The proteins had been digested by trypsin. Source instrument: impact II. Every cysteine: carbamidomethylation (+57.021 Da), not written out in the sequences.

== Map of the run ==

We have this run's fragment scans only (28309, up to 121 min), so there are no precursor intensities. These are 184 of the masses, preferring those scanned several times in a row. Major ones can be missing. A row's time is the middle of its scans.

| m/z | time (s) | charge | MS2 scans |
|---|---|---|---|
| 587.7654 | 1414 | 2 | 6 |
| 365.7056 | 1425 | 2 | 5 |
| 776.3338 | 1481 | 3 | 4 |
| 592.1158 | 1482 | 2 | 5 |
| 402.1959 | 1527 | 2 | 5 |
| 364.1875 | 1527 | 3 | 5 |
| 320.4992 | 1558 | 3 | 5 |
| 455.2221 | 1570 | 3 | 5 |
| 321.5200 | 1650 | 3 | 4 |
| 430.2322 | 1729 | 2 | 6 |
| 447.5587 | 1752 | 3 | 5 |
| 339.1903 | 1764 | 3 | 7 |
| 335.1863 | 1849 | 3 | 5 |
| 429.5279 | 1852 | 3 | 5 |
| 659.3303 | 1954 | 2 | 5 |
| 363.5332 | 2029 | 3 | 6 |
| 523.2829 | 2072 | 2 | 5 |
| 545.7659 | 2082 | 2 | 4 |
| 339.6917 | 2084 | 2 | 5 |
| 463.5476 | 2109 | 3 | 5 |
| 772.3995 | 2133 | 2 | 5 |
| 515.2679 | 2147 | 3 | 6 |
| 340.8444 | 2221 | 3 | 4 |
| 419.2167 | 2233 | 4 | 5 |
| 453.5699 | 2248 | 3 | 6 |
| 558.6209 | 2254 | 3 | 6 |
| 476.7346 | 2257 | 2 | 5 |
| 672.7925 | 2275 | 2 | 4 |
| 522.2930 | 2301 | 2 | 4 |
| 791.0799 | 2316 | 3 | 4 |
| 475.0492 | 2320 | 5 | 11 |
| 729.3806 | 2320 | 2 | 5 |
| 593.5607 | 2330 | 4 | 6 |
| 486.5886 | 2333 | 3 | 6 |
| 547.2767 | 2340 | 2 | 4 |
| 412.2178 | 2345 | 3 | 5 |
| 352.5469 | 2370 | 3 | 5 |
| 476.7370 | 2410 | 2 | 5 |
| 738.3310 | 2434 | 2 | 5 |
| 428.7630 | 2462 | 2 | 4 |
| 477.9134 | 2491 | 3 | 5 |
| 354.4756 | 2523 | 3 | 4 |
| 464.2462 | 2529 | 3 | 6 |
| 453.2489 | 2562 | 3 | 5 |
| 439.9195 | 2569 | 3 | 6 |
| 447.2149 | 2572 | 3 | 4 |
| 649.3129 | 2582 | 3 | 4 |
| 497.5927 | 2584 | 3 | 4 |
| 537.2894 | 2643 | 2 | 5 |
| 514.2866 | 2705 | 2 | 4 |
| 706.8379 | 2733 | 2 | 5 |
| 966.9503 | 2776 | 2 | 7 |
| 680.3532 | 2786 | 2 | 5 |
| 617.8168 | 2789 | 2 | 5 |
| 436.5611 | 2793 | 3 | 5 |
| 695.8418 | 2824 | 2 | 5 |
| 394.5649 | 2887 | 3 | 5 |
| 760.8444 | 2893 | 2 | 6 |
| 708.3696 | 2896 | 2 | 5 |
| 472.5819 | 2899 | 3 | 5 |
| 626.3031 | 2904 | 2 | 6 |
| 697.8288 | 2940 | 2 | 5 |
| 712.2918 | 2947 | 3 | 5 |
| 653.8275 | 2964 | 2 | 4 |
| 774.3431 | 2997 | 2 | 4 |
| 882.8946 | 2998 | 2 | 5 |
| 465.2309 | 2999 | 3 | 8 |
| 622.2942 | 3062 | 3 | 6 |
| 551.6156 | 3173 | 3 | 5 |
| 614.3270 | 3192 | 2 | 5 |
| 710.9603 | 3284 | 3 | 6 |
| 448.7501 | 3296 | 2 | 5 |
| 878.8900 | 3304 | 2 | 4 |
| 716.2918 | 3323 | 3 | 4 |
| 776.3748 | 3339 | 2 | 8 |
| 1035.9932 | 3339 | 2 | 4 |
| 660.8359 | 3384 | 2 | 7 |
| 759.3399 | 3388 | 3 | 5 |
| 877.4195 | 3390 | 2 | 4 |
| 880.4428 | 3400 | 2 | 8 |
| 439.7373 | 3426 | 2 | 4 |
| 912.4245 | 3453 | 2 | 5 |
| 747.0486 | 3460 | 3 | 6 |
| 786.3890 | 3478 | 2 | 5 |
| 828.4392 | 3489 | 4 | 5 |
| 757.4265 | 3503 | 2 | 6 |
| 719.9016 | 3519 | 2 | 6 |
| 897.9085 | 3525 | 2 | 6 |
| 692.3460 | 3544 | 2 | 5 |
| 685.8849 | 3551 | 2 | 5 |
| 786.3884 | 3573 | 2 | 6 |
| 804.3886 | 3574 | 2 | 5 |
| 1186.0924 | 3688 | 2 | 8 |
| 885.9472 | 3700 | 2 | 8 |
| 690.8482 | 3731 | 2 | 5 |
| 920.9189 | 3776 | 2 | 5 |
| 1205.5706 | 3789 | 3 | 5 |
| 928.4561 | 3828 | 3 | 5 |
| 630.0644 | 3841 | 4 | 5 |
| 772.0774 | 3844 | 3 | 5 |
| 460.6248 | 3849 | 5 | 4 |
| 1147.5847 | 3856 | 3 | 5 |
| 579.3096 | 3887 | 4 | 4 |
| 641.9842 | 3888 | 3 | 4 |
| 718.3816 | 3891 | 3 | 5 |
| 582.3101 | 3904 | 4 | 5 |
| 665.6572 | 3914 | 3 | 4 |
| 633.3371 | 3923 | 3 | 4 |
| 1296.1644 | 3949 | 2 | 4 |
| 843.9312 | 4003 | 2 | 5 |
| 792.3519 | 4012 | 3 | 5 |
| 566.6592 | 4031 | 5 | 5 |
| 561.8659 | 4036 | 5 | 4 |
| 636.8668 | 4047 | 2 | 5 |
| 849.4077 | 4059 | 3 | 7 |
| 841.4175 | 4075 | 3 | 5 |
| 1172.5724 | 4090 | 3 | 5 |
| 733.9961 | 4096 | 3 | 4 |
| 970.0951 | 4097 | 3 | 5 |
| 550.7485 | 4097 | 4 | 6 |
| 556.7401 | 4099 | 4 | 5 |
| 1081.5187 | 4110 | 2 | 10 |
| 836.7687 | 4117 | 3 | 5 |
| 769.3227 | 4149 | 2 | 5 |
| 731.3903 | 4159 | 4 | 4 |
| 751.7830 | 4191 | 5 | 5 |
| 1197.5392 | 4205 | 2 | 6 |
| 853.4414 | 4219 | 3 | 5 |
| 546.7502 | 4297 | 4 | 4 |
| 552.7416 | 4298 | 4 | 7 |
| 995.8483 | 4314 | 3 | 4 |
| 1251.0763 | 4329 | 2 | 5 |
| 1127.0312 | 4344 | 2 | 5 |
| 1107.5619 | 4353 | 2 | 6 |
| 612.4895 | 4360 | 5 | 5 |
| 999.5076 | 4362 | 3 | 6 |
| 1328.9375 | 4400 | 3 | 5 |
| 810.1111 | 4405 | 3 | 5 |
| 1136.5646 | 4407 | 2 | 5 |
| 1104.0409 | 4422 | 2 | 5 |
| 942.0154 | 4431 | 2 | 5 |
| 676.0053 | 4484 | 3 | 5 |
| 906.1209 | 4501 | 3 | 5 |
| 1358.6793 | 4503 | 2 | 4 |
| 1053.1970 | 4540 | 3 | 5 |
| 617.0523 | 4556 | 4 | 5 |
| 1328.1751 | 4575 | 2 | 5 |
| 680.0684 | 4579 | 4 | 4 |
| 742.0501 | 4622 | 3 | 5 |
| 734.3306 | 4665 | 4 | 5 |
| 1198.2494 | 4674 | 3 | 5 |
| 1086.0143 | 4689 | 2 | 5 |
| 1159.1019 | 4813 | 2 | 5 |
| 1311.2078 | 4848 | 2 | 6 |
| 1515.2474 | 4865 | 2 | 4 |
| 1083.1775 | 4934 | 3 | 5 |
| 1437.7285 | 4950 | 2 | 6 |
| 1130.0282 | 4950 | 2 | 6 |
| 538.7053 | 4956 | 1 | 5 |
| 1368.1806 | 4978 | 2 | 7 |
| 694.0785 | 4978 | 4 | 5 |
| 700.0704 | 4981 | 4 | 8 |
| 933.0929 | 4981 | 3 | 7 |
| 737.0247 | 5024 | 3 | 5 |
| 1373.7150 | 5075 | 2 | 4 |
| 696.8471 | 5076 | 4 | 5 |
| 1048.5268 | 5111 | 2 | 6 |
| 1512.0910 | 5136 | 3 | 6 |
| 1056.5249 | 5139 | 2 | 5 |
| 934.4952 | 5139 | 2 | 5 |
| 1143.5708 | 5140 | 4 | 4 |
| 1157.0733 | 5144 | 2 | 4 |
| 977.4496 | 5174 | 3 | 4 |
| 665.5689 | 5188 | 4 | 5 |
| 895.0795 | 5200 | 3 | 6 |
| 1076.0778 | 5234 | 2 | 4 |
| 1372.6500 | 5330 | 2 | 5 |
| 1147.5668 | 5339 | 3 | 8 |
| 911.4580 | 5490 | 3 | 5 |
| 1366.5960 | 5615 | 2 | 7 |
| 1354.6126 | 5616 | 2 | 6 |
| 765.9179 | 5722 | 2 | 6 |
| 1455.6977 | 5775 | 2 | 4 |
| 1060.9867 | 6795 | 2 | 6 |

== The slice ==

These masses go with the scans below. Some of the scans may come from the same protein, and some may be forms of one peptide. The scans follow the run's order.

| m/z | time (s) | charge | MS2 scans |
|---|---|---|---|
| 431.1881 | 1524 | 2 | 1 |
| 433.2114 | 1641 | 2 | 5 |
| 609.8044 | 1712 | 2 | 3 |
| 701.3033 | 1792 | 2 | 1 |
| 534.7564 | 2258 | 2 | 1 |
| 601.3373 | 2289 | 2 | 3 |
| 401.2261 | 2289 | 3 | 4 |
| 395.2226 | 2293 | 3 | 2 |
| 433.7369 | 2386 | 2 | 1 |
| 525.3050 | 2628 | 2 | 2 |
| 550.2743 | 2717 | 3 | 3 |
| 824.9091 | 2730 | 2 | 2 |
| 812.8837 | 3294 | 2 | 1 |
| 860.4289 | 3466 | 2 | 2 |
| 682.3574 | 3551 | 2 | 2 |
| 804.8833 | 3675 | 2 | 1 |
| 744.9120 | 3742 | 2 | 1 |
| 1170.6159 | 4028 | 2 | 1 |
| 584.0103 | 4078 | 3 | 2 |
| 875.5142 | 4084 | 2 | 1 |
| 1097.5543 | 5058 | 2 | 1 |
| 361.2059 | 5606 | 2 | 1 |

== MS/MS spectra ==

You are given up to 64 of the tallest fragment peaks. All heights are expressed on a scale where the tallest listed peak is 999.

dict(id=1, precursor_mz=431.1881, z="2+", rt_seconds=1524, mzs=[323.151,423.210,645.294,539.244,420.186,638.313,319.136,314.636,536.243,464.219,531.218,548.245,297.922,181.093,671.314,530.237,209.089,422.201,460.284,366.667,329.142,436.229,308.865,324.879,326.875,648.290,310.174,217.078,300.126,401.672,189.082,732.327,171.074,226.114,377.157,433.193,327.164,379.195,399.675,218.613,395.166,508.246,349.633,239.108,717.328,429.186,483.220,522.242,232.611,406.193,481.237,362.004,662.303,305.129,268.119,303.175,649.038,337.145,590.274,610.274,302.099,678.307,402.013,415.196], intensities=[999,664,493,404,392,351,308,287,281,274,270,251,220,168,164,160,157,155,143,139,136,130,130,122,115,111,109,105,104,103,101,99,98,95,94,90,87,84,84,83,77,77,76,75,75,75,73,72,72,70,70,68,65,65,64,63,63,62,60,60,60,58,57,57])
Possible identities:
1) ESPQTHY	98%
Ion assignments:
y2 319.14
y3 420.19
y4 548.25
y5 645.29
y5^2+ 323.15
y6 732.33
y6^2+ 366.67
b2 217.08
y4-H2O 530.24
y4-NH3 531.22
y5-NH3^2+ 314.64
int. PQT 327.16
int. PQTH 464.22

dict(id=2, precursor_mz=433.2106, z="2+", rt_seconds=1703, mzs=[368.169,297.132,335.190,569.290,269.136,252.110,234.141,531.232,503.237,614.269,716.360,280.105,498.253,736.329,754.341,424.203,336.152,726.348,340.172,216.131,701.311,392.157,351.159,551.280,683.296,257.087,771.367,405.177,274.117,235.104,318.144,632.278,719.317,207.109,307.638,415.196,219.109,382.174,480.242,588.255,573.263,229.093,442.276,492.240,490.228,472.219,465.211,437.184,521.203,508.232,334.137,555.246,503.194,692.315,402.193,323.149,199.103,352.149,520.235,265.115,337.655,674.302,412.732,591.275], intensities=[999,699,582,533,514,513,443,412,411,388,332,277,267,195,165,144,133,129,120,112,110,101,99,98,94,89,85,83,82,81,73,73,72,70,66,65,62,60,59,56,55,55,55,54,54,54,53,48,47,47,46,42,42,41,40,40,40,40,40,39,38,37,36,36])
Possible identities: unidentified

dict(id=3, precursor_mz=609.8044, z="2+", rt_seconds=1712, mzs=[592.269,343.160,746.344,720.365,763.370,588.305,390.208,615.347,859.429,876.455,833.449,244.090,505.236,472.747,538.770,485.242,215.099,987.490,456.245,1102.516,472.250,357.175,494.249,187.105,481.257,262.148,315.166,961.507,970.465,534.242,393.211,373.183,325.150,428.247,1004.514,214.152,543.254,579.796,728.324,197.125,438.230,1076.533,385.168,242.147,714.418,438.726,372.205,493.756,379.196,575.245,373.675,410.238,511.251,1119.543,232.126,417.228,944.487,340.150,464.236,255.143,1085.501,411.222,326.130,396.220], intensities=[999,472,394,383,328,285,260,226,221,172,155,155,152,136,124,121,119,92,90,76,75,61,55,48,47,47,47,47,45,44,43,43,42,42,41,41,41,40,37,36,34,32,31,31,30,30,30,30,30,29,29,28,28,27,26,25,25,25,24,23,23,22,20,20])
Possible identities: unassigned

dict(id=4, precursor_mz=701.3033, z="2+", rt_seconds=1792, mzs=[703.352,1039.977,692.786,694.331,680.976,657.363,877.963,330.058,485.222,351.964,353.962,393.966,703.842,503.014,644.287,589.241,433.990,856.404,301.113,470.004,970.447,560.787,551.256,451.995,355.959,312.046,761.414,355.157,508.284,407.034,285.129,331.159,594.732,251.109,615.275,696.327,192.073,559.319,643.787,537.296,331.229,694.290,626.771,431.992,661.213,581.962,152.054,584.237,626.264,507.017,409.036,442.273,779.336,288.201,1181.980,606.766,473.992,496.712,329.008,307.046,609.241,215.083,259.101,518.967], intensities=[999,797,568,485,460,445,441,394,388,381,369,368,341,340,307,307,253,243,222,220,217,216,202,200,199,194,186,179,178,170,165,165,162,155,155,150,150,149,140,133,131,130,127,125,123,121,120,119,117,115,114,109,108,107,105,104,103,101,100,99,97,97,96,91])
Possible identities:
1) N[+0.9840]GQMNCHEGVVR	70%
Ion assignments:
y5 559.32
y7 856.40
y8 970.45
y10^2+ 615.28
y11^2+ 643.79
b3 301.11
y10-NH3^2+ 606.77
parent-NH3^2+ 692.79

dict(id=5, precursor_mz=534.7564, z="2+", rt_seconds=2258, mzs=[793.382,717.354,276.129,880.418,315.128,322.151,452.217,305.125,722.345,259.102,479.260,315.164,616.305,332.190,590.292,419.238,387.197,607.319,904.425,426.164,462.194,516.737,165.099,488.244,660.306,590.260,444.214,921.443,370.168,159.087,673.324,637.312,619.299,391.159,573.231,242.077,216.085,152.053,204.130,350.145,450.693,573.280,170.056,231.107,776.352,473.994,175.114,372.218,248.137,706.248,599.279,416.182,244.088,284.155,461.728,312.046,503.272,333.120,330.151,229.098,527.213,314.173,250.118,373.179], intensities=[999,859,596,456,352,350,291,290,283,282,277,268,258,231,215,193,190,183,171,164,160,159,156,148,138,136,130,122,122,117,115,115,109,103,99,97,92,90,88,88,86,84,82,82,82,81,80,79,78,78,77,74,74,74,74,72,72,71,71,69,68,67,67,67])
Possible identities:
1) FQADQFQGK	99%
Ion assignments:
y2 204.13
y3 332.19
y4 479.26
y5 607.32
y6 722.35
y7 793.38
y8 921.44
b2 276.13
b4 462.19
b5 590.26
y3-NH3 315.16
y5-NH3 590.29
y7-NH3 776.35
y8-NH3 904.43
y8-H2O^2+ 452.22
b3-NH3 330.15
b5-NH3 573.23
a2 248.14
int. QAD 315.13
int. DQF 391.16

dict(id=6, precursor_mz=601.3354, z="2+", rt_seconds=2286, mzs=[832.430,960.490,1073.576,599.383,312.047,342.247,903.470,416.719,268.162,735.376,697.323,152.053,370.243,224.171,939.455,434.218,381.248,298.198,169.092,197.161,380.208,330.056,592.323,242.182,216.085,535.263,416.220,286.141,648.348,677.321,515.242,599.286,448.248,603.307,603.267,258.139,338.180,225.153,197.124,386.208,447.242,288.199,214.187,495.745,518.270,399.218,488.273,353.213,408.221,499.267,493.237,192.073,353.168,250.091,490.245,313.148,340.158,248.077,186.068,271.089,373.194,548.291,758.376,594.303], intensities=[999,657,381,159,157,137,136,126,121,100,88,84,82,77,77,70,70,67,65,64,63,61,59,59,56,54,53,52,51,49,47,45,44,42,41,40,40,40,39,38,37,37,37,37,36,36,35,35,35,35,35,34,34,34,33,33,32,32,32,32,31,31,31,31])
Possible identities:
1) KLGAPSITCVR	99%
Ion assignments:
y3 434.22
y4 535.26
y5 648.35
y6 735.38
y7 832.43
y7^2+ 416.72
y8 903.47
y9 960.49
y10 1073.58
b2 242.18
b4 370.24
b2-H2O 224.17
b4-NH3 353.21
a2 214.19
a4 342.25
parent-H2O^2+ 592.32
int. GAPS 313.15
int. PSIT 399.22

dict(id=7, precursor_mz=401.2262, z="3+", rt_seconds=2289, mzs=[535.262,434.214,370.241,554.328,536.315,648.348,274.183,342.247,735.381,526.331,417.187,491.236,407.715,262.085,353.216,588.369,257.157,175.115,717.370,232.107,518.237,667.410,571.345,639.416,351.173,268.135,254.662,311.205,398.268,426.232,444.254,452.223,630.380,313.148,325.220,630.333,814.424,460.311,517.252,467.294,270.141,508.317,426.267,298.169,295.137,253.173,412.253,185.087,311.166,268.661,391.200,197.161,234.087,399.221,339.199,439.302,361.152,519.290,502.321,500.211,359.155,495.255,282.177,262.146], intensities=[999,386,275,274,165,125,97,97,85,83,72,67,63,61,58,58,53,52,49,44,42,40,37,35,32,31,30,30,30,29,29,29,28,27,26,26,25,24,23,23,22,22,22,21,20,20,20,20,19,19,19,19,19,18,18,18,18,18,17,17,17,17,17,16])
Same neutral mass as scan 6, in a different charge state and at about the same time. Recurring here: that scan's b4, y3, y4, y5 and y6.
Possible identities:
1) KLGAPSITCVR	99%
Ion assignments:
y1 175.12
y2 274.18
y3 434.21
y4 535.26
y4^2+ 268.14
y5 648.35
y6 735.38
b4 370.24
b5 467.29
b6 554.33
b7 667.41
y2-NH3 257.16
y3-NH3 417.19
y4-H2O 517.25
y4-NH3 518.24
y5-H2O 630.33
y6-H2O 717.37
y7-H2O 814.42
y7-H2O^2+ 407.72
b3-NH3 282.18
b4-NH3 353.22
b6-H2O 536.32
b6-H2O^2+ 268.66
a4 342.25
a5 439.30
a6 526.33
a7 639.42
int. TC 262.09
int. GAPS 313.15
int. LGAP 339.20
int. TCV 361.15
int. PSIT 399.22

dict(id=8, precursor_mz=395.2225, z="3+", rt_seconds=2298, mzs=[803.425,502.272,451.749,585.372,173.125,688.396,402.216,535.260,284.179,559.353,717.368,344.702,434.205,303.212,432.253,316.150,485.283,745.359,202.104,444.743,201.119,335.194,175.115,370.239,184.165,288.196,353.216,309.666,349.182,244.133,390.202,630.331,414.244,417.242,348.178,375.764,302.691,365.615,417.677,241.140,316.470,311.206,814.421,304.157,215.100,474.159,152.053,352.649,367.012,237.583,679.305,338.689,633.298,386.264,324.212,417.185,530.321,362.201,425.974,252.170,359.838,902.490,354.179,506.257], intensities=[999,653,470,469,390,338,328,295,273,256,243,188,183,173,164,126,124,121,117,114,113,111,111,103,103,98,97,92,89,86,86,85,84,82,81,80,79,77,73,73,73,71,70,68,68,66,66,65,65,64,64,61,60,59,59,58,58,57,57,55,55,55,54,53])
Possible identities: no reliable match

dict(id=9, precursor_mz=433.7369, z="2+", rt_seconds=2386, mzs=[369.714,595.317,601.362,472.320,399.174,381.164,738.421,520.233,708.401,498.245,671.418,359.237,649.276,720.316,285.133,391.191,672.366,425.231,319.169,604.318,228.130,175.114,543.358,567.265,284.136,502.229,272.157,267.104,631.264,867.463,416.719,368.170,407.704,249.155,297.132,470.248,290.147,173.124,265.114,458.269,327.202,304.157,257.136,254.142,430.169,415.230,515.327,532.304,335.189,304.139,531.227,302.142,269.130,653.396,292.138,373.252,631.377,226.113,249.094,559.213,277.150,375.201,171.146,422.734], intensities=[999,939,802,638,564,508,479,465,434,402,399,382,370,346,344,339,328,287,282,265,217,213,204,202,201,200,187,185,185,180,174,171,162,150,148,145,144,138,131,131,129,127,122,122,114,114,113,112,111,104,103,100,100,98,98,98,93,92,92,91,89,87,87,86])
Possible identities:
1) SALYLGSR	45%
Ion assignments:
y3 319.17
y5 595.32
y6 708.40
b3 272.16
y3-NH3 302.14
y4-NH3 415.23
parent-NH3^2+ 425.23

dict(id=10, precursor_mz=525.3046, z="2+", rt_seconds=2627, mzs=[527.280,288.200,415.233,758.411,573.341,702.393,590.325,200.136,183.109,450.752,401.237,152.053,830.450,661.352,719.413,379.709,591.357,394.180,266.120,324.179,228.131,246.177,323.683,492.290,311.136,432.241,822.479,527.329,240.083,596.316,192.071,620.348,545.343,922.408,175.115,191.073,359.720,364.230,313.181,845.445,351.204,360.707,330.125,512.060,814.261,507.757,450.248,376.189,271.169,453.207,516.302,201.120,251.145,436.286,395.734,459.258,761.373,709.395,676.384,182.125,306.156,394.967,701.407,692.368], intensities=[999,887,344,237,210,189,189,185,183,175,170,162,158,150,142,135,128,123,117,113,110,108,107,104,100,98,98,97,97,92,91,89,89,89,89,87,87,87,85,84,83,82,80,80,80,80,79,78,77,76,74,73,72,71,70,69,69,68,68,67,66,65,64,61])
Possible identities:
1) QVLLHQQAL	99%
Ion assignments:
y4 459.26
y5 596.32
y6 709.40
y7 822.48
b2 228.13
b5 591.36
b6 719.41
y6-NH3 692.37
b4-H2O 436.29
b5-H2O 573.34
b6-H2O 701.41
b6-NH3 702.39
b6-H2O^2+ 351.20
b7-NH3 830.45
b7-H2O^2+ 415.23
b8-H2O^2+ 450.75
a2 200.14
parent-H2O^2+ 516.30
int. LLH 364.23
int. HQQ 394.18
int. LLHQ 492.29

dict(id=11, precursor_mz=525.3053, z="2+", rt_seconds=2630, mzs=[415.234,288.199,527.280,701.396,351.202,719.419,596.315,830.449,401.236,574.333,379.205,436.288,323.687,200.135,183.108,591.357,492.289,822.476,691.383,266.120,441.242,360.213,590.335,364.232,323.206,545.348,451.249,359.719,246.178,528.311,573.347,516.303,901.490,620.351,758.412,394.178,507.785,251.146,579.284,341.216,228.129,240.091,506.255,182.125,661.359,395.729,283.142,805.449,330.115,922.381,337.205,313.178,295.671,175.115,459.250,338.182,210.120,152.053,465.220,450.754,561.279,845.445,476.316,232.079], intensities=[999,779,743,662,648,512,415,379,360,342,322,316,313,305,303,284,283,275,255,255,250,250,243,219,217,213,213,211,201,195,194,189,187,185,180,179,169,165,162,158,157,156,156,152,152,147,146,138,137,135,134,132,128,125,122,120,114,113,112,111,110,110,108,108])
The same precursor as scan 10 and at about the same time. Shared peaks include that scan's b2, b5, b6, y4, y5 and y7.
Possible identities:
1) QVLLHQQAL	99%
Ion assignments:
y4 459.25
y5 596.32
y7 822.48
b2 228.13
b3 341.22
b5 591.36
b6 719.42
b6^2+ 360.21
y4-H2O 441.24
y5-NH3 579.28
y7-NH3 805.45
b2-H2O 210.12
b3-H2O 323.21
b4-H2O 436.29
b5-H2O 573.35
b5-NH3 574.33
b6-H2O 701.40
b6-H2O^2+ 351.20
b7-NH3 830.45
b7-H2O^2+ 415.23
b8-NH3 901.49
b8-H2O^2+ 450.75
b8-NH3^2+ 451.25
a2 200.14
parent-H2O^2+ 516.30
int. LH 251.15
int. LLH 364.23
int. LHQ 379.21
int. HQQ 394.18
int. HQQA 465.22
int. LLHQ 492.29

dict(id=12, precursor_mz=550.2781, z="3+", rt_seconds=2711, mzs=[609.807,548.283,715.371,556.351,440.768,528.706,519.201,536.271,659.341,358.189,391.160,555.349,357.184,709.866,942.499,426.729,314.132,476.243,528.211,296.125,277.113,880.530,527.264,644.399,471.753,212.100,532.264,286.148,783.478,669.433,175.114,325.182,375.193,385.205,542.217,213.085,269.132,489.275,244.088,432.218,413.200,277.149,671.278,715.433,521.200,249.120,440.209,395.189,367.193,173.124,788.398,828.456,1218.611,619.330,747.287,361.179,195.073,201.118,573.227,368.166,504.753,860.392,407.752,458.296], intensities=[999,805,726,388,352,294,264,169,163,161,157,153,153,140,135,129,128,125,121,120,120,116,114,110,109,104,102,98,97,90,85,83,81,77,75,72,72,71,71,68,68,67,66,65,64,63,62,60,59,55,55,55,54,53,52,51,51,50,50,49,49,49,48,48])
Possible identities:
1) ETTVFENLPEKADR	99%
Ion assignments:
y3 361.18
y4 489.28
y6 715.37
y6^2+ 358.19
y7 828.46
y8 942.50
y8^2+ 471.75
y9^2+ 536.27
y10 1218.61
y10^2+ 609.81
y11^2+ 659.34
y12^2+ 709.87
y9-H2O^2+ 527.26
b2-H2O 213.09
b3-H2O 314.13
b4-H2O 413.20
int. FEN 391.16

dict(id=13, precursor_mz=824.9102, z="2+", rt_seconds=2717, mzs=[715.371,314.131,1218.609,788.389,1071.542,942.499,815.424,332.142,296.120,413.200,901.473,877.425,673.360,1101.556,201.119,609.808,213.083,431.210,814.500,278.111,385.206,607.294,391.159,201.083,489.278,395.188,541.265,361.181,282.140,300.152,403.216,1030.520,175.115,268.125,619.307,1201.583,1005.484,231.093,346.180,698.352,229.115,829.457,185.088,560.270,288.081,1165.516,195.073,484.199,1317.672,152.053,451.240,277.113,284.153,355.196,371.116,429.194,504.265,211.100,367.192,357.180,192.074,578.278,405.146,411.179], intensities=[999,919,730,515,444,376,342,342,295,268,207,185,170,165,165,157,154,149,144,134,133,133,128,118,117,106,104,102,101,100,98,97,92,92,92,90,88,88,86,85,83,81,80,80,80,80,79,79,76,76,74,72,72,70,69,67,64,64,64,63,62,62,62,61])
Same neutral mass as scan 12, at another charge and at about the same time. The peaks in common include that scan's y3, y4, y6, y8, y10 and y10^2+.
Possible identities:
1) ETTVFENLPEKADR	99%
Ion assignments:
y3 361.18
y4 489.28
y6 715.37
y8 942.50
y9 1071.54
y10 1218.61
y10^2+ 609.81
y11 1317.67
b2 231.09
b3 332.14
b4 431.21
b5 578.28
y6-NH3 698.35
y10-NH3 1201.58
b2-H2O 213.08
b3-H2O 314.13
b4-H2O 413.20
b5-H2O 560.27
a4 403.22
int. PEK 355.20
int. FEN 391.16

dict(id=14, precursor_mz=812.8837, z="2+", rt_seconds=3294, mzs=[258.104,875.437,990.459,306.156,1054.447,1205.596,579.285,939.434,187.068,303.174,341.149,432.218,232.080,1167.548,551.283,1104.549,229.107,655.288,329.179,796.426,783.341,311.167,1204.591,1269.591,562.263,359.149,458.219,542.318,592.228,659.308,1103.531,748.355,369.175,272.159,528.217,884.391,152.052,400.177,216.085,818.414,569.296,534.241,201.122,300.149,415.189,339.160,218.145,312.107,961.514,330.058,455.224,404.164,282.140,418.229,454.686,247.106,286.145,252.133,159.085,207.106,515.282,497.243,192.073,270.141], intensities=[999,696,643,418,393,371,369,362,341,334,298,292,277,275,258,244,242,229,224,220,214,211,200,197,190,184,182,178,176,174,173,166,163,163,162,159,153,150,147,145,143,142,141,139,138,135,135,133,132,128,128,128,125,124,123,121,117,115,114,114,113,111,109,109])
Possible identities:
1) ADAVTLDGGM[+15.9949]VFEAGR	99%
Ion assignments:
y3 303.17
y4 432.22
y5 579.29
y9 939.43
y10 1054.45
y11 1167.55
b2 187.07
b3 258.10
b5 458.22
y3-NH3 286.15
y4-NH3 415.19
y5-NH3 562.26
y11-CH4SO 1103.53
b4-H2O 339.16
int. AVT 272.16

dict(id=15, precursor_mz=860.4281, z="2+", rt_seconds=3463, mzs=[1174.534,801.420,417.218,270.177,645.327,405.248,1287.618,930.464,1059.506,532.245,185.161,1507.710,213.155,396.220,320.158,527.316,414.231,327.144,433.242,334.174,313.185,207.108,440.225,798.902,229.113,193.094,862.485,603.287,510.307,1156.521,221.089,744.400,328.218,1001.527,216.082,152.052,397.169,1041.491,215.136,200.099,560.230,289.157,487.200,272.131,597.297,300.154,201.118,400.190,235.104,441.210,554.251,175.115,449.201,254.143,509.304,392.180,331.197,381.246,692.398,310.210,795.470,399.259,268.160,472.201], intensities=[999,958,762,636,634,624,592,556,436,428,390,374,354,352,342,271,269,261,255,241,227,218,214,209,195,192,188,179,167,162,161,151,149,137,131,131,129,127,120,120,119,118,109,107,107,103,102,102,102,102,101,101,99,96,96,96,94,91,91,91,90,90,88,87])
Possible identities:
1) IVGYLDEEGVLDQNR	99%
Ion assignments:
y2 289.16
y3 417.22
y4 532.25
y5 645.33
y6 744.40
y7 801.42
y8 930.46
y9 1059.51
y10 1174.53
y11 1287.62
y13 1507.71
b3 270.18
b4 433.24
y2-NH3 272.13
y3-NH3 400.19
y9-H2O 1041.49
y10-H2O 1156.52
a4 405.25
int. VGY 320.16
int. GYL 334.17
int. YLD 392.18
int. GYLD 449.20
int. LDEE 487.20

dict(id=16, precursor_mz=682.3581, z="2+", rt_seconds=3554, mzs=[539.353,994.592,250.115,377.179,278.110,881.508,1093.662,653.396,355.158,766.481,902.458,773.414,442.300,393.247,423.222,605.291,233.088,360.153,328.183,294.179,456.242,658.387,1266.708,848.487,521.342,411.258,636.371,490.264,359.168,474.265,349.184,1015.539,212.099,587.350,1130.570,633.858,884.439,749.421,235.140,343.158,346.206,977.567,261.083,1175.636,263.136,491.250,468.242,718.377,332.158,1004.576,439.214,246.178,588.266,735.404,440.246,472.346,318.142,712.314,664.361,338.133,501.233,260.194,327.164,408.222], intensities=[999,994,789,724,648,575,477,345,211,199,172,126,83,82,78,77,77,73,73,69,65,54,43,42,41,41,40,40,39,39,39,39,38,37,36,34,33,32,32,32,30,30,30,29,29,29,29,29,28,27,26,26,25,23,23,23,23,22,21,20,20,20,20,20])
Possible identities: no reliable match

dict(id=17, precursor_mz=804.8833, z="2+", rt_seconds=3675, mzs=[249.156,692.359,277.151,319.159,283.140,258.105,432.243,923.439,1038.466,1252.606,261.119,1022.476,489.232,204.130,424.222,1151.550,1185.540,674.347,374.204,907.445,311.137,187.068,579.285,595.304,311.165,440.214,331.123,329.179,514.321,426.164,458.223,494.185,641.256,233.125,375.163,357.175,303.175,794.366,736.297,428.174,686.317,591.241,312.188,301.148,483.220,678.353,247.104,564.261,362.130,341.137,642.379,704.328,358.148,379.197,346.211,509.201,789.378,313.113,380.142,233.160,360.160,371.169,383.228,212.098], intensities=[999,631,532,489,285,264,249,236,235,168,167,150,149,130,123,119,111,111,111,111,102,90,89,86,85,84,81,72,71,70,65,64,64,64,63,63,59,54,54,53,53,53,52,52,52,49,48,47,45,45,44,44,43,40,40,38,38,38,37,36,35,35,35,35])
Compared with scan 14, this peptide measures about 16.00 Da lighter. The peaks in common include that scan's b2, b3, b5, y3 and y5. Shifted by that mass: scan 14's y9 to 923.44, y10 to 1038.47, y11 to 1151.55.
Possible identities:
1) ADAVTLDGGMVFEAGR	99%
Ion assignments:
y3 303.18
y5 579.29
y6 678.35
y9 923.44
y10 1038.47
y11 1151.55
y12 1252.61
b2 187.07
b3 258.11
b4 357.18
b5 458.22
b5-H2O 440.21
a4 329.18

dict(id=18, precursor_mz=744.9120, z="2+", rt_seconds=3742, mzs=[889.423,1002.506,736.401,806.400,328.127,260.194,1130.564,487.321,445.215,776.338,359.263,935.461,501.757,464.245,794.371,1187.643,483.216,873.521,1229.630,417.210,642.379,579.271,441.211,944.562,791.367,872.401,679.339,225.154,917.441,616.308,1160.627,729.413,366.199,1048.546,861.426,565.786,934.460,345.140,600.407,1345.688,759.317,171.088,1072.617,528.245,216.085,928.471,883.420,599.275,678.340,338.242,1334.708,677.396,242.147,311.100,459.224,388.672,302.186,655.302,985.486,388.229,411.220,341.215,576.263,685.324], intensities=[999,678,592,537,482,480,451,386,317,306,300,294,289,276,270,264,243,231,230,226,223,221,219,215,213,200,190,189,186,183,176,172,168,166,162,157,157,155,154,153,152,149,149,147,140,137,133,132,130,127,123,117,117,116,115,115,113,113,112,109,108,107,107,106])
Possible identities:
1) QLSPFRDTGQVLK	95%
Ion assignments:
y2 260.19
y3 359.26
y4 487.32
y10 1160.63
b2 242.15
b6 729.41
b9 1002.51
b9^2+ 501.76
b10 1130.56
b10^2+ 565.79
b11 1229.63
b8-H2O^2+ 464.25
b9-NH3 985.49
parent-NH3^2+ 736.40

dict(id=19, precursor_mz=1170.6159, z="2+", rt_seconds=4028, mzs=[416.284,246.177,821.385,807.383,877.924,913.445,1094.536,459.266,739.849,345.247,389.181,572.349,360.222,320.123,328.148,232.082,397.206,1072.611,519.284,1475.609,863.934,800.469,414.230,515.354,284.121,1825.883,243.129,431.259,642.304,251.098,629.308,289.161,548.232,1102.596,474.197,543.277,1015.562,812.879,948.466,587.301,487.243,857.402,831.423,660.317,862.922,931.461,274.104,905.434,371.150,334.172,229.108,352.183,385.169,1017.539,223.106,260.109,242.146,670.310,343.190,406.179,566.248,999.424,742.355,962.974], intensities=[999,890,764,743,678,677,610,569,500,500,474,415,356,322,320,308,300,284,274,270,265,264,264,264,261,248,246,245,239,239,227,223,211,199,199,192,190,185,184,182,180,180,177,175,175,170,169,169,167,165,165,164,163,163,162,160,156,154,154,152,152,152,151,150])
Possible identities:
1) YSSLDCVLRPTEGYLAVAVVK	99%
Ion assignments:
y2 246.18
y3 345.25
y4 416.28
y5 515.35
b2 251.10
b5 566.25
b9 1094.54
b13^2+ 739.85
b14^2+ 821.39
b15^2+ 877.92
b16 1825.88
b16^2+ 913.45
b17^2+ 962.97
b3-H2O 320.12
b5-H2O 548.23
b10-H2O^2+ 587.30
b14-NH3^2+ 812.88
a2 223.11
int. PTE 328.15
int. PTEG 385.17

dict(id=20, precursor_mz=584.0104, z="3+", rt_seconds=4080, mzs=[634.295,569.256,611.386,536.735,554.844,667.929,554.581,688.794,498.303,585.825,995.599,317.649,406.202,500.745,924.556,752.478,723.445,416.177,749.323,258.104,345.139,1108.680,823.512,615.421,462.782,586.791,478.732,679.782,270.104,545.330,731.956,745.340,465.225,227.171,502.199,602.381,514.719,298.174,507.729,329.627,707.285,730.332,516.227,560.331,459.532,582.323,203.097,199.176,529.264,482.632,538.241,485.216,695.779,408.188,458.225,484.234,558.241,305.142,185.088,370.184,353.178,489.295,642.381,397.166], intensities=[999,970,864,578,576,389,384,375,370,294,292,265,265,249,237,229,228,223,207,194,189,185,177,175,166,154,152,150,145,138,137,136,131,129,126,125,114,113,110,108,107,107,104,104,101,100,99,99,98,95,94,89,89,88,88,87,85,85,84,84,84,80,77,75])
Possible identities:
1) ASEQILLATAHTLLLR	99%
Ion assignments:
y5 615.42
y6 752.48
y7 823.51
y8 924.56
y8^2+ 462.78
y9 995.60
y9^2+ 498.30
y10 1108.68
y10^2+ 554.84
y11^2+ 611.39
y12^2+ 667.93
y13^2+ 731.96
y15^3+ 560.33
b4 416.18
b5 529.26
y9-H2O^2+ 489.30
y11-H2O^2+ 602.38
y13-NH3^2+ 723.45
b3-H2O 270.10
int. SEQ 345.14
int. SEQI 458.23

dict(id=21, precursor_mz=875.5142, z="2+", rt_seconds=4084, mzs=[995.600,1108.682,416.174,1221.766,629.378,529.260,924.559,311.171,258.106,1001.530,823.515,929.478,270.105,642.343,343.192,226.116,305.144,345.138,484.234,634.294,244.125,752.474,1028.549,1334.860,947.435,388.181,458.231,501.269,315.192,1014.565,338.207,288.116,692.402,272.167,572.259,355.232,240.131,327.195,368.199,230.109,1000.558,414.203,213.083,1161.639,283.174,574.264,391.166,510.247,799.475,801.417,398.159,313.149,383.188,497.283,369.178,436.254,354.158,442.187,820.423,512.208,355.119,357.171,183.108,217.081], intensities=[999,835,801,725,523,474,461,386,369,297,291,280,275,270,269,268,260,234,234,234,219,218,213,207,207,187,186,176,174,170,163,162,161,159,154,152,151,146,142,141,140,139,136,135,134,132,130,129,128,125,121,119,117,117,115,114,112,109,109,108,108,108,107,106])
Same neutral mass as scan 20, at another charge and at about the same time. The peaks in common include scan 20's b4, b5, y6, y7, y8, y9 and y10.
Possible identities:
1) ASEQILLATAHTLLLR	99%
Ion assignments:
y6 752.47
y7 823.52
y8 924.56
y9 995.60
y10 1108.68
y11 1221.77
y12 1334.86
b3 288.12
b4 416.17
b5 529.26
b6 642.34
b3-H2O 270.11
b4-H2O 398.16
a4 388.18
a5 501.27
int. SEQ 345.14
int. QIL 355.23

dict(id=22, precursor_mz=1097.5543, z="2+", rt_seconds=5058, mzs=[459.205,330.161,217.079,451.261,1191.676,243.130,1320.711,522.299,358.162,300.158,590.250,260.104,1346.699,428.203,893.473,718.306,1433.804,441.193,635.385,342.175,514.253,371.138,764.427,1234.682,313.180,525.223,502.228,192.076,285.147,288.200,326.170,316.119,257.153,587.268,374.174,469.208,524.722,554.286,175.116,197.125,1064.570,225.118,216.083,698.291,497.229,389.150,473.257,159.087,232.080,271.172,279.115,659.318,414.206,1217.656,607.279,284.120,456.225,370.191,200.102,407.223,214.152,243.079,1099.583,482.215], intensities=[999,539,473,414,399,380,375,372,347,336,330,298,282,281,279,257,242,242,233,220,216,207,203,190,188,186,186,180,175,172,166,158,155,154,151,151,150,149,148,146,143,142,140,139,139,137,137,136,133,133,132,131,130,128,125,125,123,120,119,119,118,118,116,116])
Possible identities:
1) ADLEM[+15.9949]QIENLKEELAYLR	90%
Ion assignments:
y1 175.12
y2 288.20
y3 451.26
y4 522.30
y5 635.39
y6 764.43
y7 893.47
b3 300.16
y2-NH3 271.17

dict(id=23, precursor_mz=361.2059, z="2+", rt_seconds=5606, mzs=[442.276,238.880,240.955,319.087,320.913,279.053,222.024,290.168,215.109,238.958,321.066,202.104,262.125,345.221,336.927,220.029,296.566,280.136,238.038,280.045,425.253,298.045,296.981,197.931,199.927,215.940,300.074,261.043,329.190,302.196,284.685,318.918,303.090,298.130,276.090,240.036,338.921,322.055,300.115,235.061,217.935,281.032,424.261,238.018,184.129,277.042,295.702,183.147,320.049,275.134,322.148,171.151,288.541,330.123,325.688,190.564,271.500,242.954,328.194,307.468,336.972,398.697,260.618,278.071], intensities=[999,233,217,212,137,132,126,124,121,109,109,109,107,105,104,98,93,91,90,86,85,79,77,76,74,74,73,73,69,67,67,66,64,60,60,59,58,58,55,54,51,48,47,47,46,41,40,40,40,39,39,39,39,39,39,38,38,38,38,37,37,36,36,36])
Possible identities: no confident match

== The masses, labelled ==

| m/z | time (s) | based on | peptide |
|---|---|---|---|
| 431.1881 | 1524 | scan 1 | ESPQTHY |
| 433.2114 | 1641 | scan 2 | unlabelled |
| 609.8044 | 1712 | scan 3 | unlabelled |
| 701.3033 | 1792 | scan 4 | N[+0.9840]GQMNCHEGVVR (uncertain) |
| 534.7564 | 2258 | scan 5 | FQADQFQGK |
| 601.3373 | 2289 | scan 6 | KLGAPSITCVR |
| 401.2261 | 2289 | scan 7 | KLGAPSITCVR |
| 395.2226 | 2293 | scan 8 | unlabelled |
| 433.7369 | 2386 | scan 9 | SALYLGSR (only a guess) |
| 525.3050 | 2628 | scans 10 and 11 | QVLLHQQAL |
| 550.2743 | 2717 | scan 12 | ETTVFENLPEKADR |
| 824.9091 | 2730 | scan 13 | ETTVFENLPEKADR |
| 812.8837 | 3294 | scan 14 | ADAVTLDGGM[+15.9949]VFEAGR |
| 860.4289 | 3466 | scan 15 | IVGYLDEEGVLDQNR |
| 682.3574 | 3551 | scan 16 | unlabelled |
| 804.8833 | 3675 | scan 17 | ADAVTLDGGMVFEAGR |
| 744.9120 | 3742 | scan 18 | QLSPFRDTGQVLK |
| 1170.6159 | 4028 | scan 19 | YSSLDCVLRPTEGYLAVAVVK |
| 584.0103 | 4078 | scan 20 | ASEQILLATAHTLLLR |
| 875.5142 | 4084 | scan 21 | ASEQILLATAHTLLLR |
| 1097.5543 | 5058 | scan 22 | ADLEM[+15.9949]QIENLKEELAYLR |
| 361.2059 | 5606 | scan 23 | unlabelled |